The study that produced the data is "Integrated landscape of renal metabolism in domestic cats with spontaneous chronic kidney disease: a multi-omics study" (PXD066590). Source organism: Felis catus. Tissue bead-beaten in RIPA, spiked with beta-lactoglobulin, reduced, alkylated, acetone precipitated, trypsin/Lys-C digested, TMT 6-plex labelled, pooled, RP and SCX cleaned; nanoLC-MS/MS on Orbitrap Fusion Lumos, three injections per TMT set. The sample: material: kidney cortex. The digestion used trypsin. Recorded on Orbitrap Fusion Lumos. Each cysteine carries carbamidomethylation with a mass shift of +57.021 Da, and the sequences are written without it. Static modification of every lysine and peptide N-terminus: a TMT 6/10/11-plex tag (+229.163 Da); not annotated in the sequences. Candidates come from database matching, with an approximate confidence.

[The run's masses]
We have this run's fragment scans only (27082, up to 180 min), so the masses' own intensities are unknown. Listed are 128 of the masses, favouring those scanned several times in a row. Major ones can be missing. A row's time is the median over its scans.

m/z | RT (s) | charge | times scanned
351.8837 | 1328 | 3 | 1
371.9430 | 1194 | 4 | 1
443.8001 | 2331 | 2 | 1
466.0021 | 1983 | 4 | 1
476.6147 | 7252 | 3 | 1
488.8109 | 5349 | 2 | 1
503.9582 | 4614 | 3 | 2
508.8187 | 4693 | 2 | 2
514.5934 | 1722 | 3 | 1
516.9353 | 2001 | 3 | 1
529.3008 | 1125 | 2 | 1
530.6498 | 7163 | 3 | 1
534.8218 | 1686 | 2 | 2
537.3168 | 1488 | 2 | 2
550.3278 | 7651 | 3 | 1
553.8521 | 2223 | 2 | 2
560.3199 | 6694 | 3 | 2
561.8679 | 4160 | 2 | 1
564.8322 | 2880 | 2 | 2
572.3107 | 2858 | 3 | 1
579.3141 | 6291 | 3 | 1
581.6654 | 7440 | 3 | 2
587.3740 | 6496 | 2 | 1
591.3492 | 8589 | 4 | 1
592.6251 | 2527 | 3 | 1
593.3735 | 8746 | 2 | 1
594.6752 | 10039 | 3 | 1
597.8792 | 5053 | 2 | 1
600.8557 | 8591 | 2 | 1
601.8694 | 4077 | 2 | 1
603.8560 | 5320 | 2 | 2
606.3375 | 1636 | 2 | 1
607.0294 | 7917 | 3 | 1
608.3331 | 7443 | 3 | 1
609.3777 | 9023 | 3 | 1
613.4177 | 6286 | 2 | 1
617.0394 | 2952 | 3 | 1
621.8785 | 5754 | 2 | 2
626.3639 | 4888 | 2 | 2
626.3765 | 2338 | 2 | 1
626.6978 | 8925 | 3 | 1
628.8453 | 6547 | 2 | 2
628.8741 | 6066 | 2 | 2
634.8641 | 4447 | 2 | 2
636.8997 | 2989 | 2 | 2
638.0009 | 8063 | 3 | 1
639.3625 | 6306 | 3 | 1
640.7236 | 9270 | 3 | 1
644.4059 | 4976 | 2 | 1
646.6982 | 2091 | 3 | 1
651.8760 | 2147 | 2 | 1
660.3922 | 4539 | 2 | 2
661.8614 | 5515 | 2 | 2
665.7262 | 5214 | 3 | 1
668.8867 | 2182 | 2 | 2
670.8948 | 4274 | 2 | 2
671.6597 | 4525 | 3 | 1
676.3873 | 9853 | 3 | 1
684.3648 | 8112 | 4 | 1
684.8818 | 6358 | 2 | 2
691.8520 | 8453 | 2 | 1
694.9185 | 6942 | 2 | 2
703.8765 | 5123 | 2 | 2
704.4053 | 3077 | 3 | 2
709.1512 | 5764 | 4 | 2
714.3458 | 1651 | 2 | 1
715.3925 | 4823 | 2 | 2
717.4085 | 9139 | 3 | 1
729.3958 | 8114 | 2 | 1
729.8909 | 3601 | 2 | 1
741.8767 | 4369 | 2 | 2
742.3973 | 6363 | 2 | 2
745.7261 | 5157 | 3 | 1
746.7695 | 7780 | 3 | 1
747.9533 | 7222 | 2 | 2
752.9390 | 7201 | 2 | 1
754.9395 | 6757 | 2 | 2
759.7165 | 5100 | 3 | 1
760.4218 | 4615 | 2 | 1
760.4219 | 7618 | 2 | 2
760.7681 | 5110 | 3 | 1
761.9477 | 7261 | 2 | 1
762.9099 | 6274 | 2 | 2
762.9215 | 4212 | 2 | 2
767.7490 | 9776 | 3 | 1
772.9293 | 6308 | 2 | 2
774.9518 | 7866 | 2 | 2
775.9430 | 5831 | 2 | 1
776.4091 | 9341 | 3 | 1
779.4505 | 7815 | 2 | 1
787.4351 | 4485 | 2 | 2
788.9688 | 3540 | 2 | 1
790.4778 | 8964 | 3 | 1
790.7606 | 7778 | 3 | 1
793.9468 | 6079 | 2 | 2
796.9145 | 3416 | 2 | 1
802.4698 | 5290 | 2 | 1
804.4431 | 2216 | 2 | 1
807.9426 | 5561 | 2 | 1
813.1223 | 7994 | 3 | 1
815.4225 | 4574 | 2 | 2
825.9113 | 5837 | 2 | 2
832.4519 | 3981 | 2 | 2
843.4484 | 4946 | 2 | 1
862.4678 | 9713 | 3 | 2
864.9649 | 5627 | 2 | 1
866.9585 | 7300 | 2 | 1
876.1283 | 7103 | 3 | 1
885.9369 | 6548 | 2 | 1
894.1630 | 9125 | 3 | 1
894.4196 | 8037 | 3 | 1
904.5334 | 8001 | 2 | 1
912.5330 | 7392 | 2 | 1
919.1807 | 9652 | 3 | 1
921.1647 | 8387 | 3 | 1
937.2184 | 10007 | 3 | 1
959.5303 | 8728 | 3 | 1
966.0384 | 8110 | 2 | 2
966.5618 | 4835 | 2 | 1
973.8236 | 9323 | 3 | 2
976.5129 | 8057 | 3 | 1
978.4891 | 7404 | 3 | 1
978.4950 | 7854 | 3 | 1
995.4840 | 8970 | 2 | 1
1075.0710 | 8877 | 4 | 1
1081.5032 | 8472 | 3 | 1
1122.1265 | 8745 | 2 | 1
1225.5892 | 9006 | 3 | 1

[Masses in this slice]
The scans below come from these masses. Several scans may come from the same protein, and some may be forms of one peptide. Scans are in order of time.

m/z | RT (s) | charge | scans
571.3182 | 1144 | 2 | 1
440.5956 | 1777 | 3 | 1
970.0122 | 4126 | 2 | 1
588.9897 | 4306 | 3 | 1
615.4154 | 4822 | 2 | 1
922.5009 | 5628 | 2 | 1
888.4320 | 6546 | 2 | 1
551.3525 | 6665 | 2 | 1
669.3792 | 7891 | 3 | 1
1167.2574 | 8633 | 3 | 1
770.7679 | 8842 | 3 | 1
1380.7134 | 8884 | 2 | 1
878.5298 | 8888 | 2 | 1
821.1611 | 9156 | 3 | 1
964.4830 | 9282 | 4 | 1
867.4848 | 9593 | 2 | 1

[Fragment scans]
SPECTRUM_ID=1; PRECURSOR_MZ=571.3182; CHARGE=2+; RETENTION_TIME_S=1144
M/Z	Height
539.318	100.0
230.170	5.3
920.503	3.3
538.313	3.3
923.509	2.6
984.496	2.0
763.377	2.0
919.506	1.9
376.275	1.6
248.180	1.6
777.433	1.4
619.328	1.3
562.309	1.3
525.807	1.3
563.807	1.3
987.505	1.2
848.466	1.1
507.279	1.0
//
Fragment assignments:
y1 376.275
b5 619.328
y6-CH4SO 777.433
parent-CH4SO++ 539.318
parent-H2O++ 562.309
intact tag 230.170
Likeliest peptide: AGSSSM[Oxidation]K
ID confidence: high

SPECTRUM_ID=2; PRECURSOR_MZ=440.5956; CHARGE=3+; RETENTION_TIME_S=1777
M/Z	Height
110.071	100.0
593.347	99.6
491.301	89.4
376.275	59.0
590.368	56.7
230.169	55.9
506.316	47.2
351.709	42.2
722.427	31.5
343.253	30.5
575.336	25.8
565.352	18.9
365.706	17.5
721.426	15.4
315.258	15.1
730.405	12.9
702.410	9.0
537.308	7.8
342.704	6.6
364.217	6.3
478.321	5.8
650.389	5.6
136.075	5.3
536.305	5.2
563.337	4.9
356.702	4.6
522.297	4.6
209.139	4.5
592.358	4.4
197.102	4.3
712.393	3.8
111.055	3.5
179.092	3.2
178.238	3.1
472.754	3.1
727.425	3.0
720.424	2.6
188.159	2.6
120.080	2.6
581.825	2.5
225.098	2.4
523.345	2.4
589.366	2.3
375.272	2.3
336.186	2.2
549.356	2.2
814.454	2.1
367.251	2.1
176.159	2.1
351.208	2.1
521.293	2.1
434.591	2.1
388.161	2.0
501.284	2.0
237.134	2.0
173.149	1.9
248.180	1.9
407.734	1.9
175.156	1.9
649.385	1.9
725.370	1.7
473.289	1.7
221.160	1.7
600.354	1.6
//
Fragment assignments:
y1 376.275
y2 491.301
y3 590.368
b1 343.253
b4 730.405
y2-H2O 473.289
b4-H2O 712.393
a1 315.258
a4 702.410
parent-H2O+++ 434.591
internal NLC 388.161
intact tag 230.169
Likeliest peptide: LNLCVDK
ID confidence: high

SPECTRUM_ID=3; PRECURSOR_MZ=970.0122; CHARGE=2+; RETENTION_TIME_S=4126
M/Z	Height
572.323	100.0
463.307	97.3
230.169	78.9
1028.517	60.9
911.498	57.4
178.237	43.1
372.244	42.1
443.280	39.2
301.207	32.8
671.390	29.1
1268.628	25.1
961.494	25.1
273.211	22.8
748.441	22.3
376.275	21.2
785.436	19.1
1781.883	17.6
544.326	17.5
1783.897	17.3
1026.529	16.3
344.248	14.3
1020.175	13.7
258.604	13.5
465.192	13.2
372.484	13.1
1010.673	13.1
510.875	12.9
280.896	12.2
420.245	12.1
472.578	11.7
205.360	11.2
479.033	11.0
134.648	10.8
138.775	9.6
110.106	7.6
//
Fragment assignments:
y1 376.275
y2 463.307
y5 748.441
y6 911.498
y7 1026.529
y9 1268.628
b1 301.207
b2 372.244
b3 443.280
b4 572.323
b5 671.390
b6 785.436
b8 1028.517
a1 273.211
a2 344.248
a4 544.326
parent-NH3++ 961.494
intact tag 230.169
Likeliest peptide: AAAEVNQDYGLDSK
ID confidence: very high

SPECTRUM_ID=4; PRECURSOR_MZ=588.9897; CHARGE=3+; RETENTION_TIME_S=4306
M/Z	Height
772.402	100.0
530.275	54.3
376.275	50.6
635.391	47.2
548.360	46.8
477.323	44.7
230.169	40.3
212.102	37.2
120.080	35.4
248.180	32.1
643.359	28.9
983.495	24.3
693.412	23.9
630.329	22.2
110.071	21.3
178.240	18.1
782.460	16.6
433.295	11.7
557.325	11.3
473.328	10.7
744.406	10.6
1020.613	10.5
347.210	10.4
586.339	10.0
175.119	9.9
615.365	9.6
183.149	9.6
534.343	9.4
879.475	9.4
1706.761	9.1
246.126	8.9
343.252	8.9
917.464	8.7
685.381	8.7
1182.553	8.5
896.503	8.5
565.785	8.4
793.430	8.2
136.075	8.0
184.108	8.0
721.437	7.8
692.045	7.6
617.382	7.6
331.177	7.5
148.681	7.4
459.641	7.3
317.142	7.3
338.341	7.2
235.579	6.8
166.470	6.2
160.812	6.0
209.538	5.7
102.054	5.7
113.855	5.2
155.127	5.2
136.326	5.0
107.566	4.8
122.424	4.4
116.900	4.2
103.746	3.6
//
Fragment assignments:
y1 376.275
y2 477.323
y3 548.360
y4 635.391
y5 782.460
y6 896.503
b3 530.275
b4 643.359
b5 772.402
b7 983.495
y4-H2O 617.382
y6-NH3 879.475
a4 615.365
a5 744.406
internal PN-CO 184.108
internal PN 212.102
imm. E 102.054
imm. F 120.080
intact tag 230.169
Likeliest peptide: GNEIEPNFSATK
ID confidence: very high

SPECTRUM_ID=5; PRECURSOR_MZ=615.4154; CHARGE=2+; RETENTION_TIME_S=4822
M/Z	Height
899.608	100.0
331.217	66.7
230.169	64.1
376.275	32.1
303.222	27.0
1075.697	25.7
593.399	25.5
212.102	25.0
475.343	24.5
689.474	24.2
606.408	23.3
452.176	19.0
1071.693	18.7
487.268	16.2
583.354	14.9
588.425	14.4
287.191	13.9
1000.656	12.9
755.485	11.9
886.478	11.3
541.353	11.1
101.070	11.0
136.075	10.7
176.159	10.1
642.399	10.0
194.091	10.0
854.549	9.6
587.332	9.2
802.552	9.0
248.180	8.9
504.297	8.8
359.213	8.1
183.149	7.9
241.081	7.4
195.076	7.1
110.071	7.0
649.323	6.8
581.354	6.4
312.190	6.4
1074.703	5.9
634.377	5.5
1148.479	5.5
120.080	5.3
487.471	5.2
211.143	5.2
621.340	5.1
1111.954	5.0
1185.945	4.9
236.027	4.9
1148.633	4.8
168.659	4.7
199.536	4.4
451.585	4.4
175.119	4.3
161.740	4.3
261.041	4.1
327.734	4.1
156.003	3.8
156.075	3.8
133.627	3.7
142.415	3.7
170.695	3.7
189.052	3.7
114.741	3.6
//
Fragment assignments:
y1 376.275
y2 475.343
y3 588.425
y4 689.474
y5 802.552
y6 899.608
b1 331.217
b3 541.353
b4 642.399
b5 755.485
b6 854.549
a1 303.222
parent-H2O++ 606.408
internal PI-CO 183.149
internal PI 211.143
internal PIT 312.190
intact tag 230.169
Likeliest peptide: TPITIVK
ID confidence: very high

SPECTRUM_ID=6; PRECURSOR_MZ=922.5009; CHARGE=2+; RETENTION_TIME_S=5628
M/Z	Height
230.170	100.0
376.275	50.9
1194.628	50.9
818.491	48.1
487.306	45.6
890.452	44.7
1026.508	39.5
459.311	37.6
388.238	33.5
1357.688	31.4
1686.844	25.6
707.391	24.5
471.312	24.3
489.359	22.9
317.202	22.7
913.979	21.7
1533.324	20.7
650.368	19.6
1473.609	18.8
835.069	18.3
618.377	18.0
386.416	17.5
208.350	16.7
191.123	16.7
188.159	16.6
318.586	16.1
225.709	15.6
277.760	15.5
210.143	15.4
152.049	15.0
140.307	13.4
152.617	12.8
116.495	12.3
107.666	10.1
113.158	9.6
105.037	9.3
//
Fragment assignments:
y1 376.275
y2 489.359
y5 818.491
y9 1194.628
y10 1357.688
b1 317.202
b2 388.238
b3 487.306
b4 650.368
b5 707.391
b8 1026.508
a3 459.311
parent-NH3++ 913.979
intact tag 230.170
Likeliest peptide: SAVYGFGDQSNLK
ID confidence: very high

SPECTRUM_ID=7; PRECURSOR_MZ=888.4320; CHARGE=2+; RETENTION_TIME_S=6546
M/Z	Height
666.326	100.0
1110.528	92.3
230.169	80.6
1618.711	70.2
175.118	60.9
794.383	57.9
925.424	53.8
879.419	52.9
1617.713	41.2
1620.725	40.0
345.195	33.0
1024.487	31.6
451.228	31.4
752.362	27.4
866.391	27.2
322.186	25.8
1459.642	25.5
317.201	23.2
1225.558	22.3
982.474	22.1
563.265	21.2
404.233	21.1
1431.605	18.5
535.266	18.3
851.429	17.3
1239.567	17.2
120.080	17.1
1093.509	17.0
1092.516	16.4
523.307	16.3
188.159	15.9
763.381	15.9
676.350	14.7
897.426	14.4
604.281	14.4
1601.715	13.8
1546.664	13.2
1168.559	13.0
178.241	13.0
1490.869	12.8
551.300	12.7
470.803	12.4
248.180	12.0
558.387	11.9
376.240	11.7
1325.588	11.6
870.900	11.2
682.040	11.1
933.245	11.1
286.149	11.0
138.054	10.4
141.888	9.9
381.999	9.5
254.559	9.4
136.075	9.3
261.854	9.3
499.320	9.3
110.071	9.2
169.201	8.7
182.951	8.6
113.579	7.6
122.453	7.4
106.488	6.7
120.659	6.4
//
Fragment assignments:
y1 175.118
y7 752.362
y8 851.429
y9 982.474
y10 1110.528
y11 1225.558
y13 1459.642
b1 317.201
b2 404.233
b3 551.300
b4 666.326
b5 794.383
b6 925.424
b7 1024.487
b9 1168.559
b10 1239.567
b13 1601.715
y2-NH3 286.149
y10-H2O 1092.516
y11-H2O++ 604.281
b8-H2O 1093.509
a2 376.240
a3 523.307
a6 897.426
parent-H2O++ 879.419
imm. F 120.080
intact tag 230.169
Likeliest peptide: SSFDQMVSGASFQR
ID confidence: very high

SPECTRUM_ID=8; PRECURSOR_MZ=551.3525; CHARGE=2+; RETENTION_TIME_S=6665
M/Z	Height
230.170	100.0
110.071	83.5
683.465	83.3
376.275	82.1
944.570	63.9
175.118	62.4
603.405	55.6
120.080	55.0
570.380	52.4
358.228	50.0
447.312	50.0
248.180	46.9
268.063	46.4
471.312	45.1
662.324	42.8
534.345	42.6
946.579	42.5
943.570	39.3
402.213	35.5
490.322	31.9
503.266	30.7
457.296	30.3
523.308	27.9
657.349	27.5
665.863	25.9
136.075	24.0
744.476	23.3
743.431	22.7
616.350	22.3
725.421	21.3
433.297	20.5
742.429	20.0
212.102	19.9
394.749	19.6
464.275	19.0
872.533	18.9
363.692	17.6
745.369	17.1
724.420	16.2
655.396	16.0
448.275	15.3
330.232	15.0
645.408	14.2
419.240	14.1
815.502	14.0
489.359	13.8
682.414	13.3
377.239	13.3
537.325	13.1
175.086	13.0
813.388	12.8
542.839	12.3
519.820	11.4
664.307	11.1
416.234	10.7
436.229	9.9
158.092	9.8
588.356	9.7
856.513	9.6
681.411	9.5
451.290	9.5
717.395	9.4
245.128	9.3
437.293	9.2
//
Fragment assignments:
y1 175.118
y3 419.240
y5 645.408
y6 744.476
b1 358.228
b2 457.296
b3 570.380
b4 683.465
y1-NH3 158.092
y3-NH3 402.213
a1 330.232
parent-NH3++ 542.839
imm. F 120.080
intact tag 230.170
Likeliest peptide: QVLLPFR
ID confidence: high

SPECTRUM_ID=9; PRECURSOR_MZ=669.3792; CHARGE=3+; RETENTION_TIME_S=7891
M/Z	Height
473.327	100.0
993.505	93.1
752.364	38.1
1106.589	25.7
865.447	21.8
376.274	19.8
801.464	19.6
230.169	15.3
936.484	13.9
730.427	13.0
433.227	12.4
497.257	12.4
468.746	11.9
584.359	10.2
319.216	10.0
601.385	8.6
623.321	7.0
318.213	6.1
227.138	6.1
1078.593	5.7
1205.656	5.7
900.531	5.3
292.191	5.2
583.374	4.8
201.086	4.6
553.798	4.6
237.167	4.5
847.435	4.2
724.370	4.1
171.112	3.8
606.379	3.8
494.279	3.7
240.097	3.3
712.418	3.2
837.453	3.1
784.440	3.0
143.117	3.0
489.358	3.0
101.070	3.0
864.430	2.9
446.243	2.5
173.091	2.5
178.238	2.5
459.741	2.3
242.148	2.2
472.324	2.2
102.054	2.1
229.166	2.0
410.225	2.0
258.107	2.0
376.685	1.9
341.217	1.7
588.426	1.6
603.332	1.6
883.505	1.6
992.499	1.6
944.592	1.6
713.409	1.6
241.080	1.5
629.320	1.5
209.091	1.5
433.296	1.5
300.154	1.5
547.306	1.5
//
Fragment assignments:
y1 376.274
y2 473.327
y2++ 237.167
y3 601.385
y4 730.427
y5 801.464
y6 900.531
b2 494.279
b3 623.321
b4 752.364
b5 865.447
b6 936.484
b7 993.505
b8 1106.589
b9 1205.656
y3-H2O 583.374
y3-NH3 584.359
y4-H2O 712.418
y5-NH3 784.440
y6-NH3 883.505
b5-H2O 847.435
a4 724.370
a5 837.453
a8 1078.593
internal GL-CO 143.117
internal GL 171.112
internal AE-CO 173.091
internal AE 201.086
internal EQ-H2O 240.097
internal IAG 242.148
internal EQ 258.107
internal VAE 300.154
internal AGLV 341.217
imm. Q 101.070
imm. E 102.054
intact tag 230.169
Likeliest peptide: TYEEIAGLVAEQPK
ID confidence: very high

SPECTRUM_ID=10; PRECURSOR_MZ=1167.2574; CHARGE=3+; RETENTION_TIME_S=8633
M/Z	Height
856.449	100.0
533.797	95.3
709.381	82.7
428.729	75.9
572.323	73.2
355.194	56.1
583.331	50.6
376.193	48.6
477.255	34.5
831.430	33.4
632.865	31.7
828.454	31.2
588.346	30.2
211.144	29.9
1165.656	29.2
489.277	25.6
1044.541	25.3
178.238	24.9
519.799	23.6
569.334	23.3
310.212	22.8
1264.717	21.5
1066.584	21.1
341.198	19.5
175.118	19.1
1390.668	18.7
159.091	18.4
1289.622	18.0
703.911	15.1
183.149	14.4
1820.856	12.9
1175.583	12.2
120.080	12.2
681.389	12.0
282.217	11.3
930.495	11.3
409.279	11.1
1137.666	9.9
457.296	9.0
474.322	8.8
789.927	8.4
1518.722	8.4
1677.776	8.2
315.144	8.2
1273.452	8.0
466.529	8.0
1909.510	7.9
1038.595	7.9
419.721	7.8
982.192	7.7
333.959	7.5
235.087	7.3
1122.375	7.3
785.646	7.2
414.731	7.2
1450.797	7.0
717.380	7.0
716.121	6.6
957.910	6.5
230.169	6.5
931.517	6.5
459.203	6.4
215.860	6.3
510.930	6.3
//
Fragment assignments:
y1 175.118
y3 376.193
y4 489.277
y5 588.346
y7 831.430
y8 930.495
y9 1044.541
y10 1175.583
y11 1289.622
y12 1390.668
y13 1518.722
y17 1820.856
b2 457.296
b3 572.323
b4 709.381
b4++ 355.194
b5 856.449
b5++ 428.729
b6++ 477.255
b7 1066.584
b7++ 533.797
b8 1165.656
b8++ 583.331
b9 1264.717
b9++ 632.865
b10 1450.797
b11++ 789.927
b5-H2O++ 419.721
a4 681.389
a5 828.454
a7 1038.595
a8 1137.666
internal PL-CO 183.149
internal PL 211.144
internal PLV 310.212
internal WQ 315.144
internal PLVV 409.279
internal NMNV 459.203
imm. F 120.080
imm. W 159.091
intact tag 230.169
Likeliest peptide: LNDHFPLVVWQTGSGTQTNMNVNEVISNR
ID confidence: very high

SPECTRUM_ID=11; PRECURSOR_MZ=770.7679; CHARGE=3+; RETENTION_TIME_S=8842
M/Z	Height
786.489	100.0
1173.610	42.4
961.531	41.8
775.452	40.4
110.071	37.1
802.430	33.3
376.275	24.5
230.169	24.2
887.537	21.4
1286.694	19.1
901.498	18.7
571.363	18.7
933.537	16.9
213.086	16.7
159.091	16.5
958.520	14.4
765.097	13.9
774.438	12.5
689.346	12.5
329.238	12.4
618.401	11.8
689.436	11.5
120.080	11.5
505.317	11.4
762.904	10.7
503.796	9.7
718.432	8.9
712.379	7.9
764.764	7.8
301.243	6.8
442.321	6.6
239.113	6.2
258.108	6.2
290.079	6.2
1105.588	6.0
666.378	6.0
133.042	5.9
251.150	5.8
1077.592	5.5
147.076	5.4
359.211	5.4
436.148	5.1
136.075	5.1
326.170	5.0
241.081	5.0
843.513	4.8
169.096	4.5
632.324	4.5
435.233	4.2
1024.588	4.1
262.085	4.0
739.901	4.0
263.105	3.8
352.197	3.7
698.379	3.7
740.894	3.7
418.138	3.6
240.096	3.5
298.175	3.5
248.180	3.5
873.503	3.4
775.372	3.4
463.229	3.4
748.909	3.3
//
Fragment assignments:
y1 376.275
y2 505.317
y3 618.401
y4 689.436
y5 786.489
y6 887.537
y7 1024.588
b1 329.238
b2 442.321
b3 571.363
b4 718.432
b5 775.452
b6 961.531
b8 1173.610
b9 1286.694
b10++ 712.379
b11++ 762.904
y7-H2O++ 503.796
y10-H2O++ 666.378
b12-H2O++ 802.430
a1 301.243
a6 933.537
parent-H2O+++ 764.764
parent-NH3+++ 765.097
internal PA 169.096
internal PD 213.086
internal HT 239.113
internal LH 251.150
internal PDL 326.170
internal LHT 352.197
internal PDLH 463.229
imm. H 110.071
imm. F 120.080
imm. W 159.091
intact tag 230.169
Likeliest peptide: VLEFGWPDLHTPALEK
ID confidence: very high

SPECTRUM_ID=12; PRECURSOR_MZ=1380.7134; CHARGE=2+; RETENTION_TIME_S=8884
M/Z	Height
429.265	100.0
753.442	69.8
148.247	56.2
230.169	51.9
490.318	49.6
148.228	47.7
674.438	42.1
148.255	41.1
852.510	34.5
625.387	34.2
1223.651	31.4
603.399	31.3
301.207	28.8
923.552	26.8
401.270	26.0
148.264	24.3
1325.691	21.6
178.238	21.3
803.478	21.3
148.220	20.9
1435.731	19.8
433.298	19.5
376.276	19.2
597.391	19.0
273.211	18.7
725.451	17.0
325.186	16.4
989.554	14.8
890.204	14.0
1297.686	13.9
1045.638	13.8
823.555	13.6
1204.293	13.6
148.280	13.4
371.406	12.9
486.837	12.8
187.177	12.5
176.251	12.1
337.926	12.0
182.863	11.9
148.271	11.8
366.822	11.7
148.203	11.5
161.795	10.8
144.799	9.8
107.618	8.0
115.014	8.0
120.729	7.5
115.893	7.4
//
Fragment assignments:
y1 376.276
y2 433.298
y3 490.318
y4 603.399
y5 674.438
y6 803.478
y7 989.554
y9 1223.651
y11 1435.731
b1 301.207
b2 429.265
b4 625.387
b5 753.442
b6 852.510
b7 923.552
b11 1325.691
a1 273.211
a2 401.270
a4 597.391
a5 725.451
a11 1297.686
internal QPV 325.186
intact tag 230.169
Likeliest peptide: AQPVQVAEGSEPDSFWEALGGK
ID confidence: very high

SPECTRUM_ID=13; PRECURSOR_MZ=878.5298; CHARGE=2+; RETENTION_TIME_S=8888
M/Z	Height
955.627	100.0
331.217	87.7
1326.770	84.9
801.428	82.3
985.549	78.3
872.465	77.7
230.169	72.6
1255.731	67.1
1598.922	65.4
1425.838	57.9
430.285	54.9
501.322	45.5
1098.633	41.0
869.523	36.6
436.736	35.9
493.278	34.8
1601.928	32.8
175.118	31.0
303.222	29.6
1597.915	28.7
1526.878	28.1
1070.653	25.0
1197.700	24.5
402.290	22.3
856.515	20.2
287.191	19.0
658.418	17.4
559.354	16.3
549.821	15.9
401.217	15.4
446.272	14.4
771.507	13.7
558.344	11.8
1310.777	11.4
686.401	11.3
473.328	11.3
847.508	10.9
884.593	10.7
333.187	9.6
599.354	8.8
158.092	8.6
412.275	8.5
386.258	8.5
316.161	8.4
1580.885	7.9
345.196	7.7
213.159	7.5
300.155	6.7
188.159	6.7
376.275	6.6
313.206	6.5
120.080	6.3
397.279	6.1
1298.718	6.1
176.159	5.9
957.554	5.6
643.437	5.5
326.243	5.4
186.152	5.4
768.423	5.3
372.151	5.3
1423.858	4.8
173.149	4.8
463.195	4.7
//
Fragment assignments:
y1 175.118
y3 333.187
y4 446.272
y5 559.354
y6 658.418
y7 771.507
y7++ 386.258
y8 884.593
y9 955.627
y10 1070.653
y12 1255.731
y13 1326.770
y14 1425.838
b1 331.217
b2 430.285
b3 501.322
b4 558.344
b5 686.401
b6 801.428
b7 872.465
b8 985.549
b9 1098.633
b10 1197.700
b11 1310.777
b12 1423.858
y1-NH3 158.092
y3-NH3 316.161
b2-H2O 412.275
a1 303.222
a2 402.290
a3 473.328
a8 957.554
parent-H2O++ 869.523
internal IV 213.159
internal DAI 300.155
internal IIV 326.243
internal AGQD 372.151
internal AIIV 397.279
intact tag 230.169
Likeliest peptide: TVAGQDAIIVLLGTR
ID confidence: very high

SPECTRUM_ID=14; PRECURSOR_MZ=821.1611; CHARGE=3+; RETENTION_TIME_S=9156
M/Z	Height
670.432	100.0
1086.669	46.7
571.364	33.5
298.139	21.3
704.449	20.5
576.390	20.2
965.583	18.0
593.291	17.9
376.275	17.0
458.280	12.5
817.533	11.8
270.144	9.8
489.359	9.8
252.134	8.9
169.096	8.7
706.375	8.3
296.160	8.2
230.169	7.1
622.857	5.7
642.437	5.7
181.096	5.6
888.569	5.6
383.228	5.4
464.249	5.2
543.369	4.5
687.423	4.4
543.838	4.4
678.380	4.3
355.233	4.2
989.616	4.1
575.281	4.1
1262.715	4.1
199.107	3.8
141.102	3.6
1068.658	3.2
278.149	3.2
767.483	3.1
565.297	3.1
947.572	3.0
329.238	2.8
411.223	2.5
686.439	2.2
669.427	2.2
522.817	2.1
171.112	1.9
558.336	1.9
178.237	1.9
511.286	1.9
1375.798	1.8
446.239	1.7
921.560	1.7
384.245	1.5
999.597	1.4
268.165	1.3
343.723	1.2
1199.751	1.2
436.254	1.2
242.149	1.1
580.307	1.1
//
Fragment assignments:
y1 376.275
y2 489.359
y3 576.390
y4 704.449
y5 817.533
y6 888.569
y7 989.616
y8 1086.669
y8++ 543.838
y9 1199.751
b1 329.238
b2 458.280
b3 571.364
b4 670.432
b5 767.483
b7 965.583
b10 1262.715
b11 1375.798
y4-H2O 686.439
y4-NH3 687.423
y4-H2O++ 343.723
y8-H2O 1068.658
b7-H2O 947.572
a3 543.369
a4 642.437
internal PA-CO 141.102
internal PA 169.096
internal PT-CO 171.112
internal PT-H2O 181.096
internal PT 199.107
internal IQ 242.149
internal TPA-H2O 252.134
internal TPA 270.144
internal PPT-H2O 278.149
internal PPT 296.160
internal PAE 298.139
internal IPTA 383.228
internal PAEI 411.223
internal PPTPA 464.249
internal PTAIQ 511.286
internal PPTPAE 593.291
intact tag 230.169
Likeliest peptide: VELVPPTPAEIPTAIQSLK
ID confidence: very high

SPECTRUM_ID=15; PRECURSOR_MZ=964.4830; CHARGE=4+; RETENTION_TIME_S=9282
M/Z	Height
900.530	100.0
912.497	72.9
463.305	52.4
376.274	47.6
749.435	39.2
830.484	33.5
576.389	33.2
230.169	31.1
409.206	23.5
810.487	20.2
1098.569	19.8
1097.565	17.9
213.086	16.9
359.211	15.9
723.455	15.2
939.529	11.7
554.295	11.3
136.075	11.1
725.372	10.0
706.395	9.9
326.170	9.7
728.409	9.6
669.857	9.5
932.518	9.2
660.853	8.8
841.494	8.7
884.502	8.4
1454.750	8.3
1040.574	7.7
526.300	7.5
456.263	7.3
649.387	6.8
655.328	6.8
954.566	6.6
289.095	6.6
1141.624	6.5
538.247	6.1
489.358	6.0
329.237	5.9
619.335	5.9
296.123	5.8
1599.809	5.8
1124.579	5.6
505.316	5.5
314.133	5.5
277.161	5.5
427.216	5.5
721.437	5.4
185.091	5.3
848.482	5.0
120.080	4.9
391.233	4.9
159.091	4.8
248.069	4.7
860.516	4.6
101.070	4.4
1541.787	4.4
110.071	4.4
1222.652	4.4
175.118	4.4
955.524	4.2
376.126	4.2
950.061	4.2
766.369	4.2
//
Fragment assignments:
y1 376.274
y2 463.305
y3 576.389
y4 723.455
y5 810.487
y6 939.529
y7 1040.574
y8 1141.624
y11 1454.750
y12 1541.787
b1 359.211
b2 456.263
b5 749.435
b6 912.497
b8 1124.579
a5 721.437
a6 884.502
internal SP 185.091
internal PD 213.086
internal SC 248.069
internal CQ 289.095
internal PSE-H2O 296.123
internal PSE 314.133
internal PDL 326.170
internal SCQ 376.126
internal PPPV 391.233
internal PDLT 427.216
internal PPPVY 554.295
internal PDLTEV 655.328
imm. Q 101.070
imm. F 120.080
imm. Y 136.075
imm. W 159.091
intact tag 230.169
Likeliest peptide: EPPPVYPDLTEVVSCQWSSPSETTESFISK
ID confidence: very high

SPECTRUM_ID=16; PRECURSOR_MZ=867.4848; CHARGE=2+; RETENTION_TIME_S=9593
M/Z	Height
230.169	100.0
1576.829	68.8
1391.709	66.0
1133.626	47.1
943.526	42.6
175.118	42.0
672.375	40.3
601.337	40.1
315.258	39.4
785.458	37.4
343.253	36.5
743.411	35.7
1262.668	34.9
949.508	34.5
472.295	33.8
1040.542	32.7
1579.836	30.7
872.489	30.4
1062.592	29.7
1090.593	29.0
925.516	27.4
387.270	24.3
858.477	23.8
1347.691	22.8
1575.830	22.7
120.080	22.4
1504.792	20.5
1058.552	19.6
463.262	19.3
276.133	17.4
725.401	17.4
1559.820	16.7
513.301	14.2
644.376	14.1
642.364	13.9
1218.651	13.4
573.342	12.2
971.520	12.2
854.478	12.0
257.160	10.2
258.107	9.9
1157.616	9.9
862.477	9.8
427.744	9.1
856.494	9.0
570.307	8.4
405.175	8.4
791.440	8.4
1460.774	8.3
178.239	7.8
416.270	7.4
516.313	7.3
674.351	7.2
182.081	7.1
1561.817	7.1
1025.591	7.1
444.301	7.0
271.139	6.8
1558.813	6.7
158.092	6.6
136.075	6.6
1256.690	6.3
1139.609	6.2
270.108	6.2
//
Fragment assignments:
y1 175.118
y3 387.270
y4 516.313
y5 644.376
y6 791.440
y7 862.477
y8 949.508
y9 1062.592
y10 1133.626
y11 1262.668
y12 1391.709
b1 343.253
b2 472.295
b3 601.337
b4 672.375
b5 785.458
b6 872.489
b7 943.526
b8 1090.593
b9 1218.651
b10 1347.691
b11 1460.774
y1-NH3 158.092
y2-NH3 257.160
b6-H2O 854.478
b7-H2O 925.516
a1 315.258
a2 444.301
a3 573.342
parent-H2O++ 858.477
internal QE 258.107
internal FQ 276.133
internal FQE 405.175
imm. F 120.080
intact tag 230.169
Likeliest peptide: IEEALSAFQELVR
ID confidence: very high

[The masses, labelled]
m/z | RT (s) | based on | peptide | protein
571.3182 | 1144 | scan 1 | AGSSSM[Oxidation]K | SNX9
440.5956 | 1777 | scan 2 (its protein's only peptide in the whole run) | LNLCVDK | ITPRID2 (rests on one peptide)
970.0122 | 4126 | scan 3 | AAAEVNQDYGLDSK | Fumarate hydratase, mitochondrial (A0ABI7WHS5)
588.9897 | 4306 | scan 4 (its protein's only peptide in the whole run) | GNEIEPNFSATK | Arpin (A0ABI7YP83) (rests on one peptide)
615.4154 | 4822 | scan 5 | TPITIVK | GSN
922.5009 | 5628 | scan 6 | SAVYGFGDQSNLK | SCCPDH
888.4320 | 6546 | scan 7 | SSFDQMVSGASFQR | OGDHL
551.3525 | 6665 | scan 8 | QVLLPFR | OGDHL
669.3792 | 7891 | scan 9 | TYEEIAGLVAEQPK | SNX9
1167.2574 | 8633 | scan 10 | LNDHFPLVVWQTGSGTQTNMNVNEVISNR | Fumarate hydratase, mitochondrial (A0ABI7WHS5)
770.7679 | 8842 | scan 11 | VLEFGWPDLHTPALEK | TNS1
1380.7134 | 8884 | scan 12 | AQPVQVAEGSEPDSFWEALGGK | GSN
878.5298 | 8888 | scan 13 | TVAGQDAIIVLLGTR | BLVRB
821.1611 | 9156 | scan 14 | VELVPPTPAEIPTAIQSLK | ATP5MG
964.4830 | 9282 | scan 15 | EPPPVYPDLTEVVSCQWSSPSETTESFISK | NUDT19
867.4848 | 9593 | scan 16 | IEEALSAFQELVR | ASPH

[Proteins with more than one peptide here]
- Scans 1 and 9: 2 peptides of Sorting nexin (SNX9, A0ABI7XMS9). These scans cover residues 242-248 and 516-529 of its 662 residues.
- Scans 3 and 10: 2 peptides of Fumarate hydratase, mitochondrial (FH, A0ABI7WHS5). These scans cover residues 124-137 and 154-182 of its 532 residues.
- Scans 5 and 12: 2 peptides of Gelsolin (GSN, A0ABI7X3H6). These scans cover residues 636-657 and 751-757 of its 791 residues.
- Scans 7 and 8: 2 peptides of oxoglutarate dehydrogenase (succinyl-transferring) (OGDHL, A0ABI7WQU9). These scans cover residues 827-833 and 852-865 of its 1006 residues.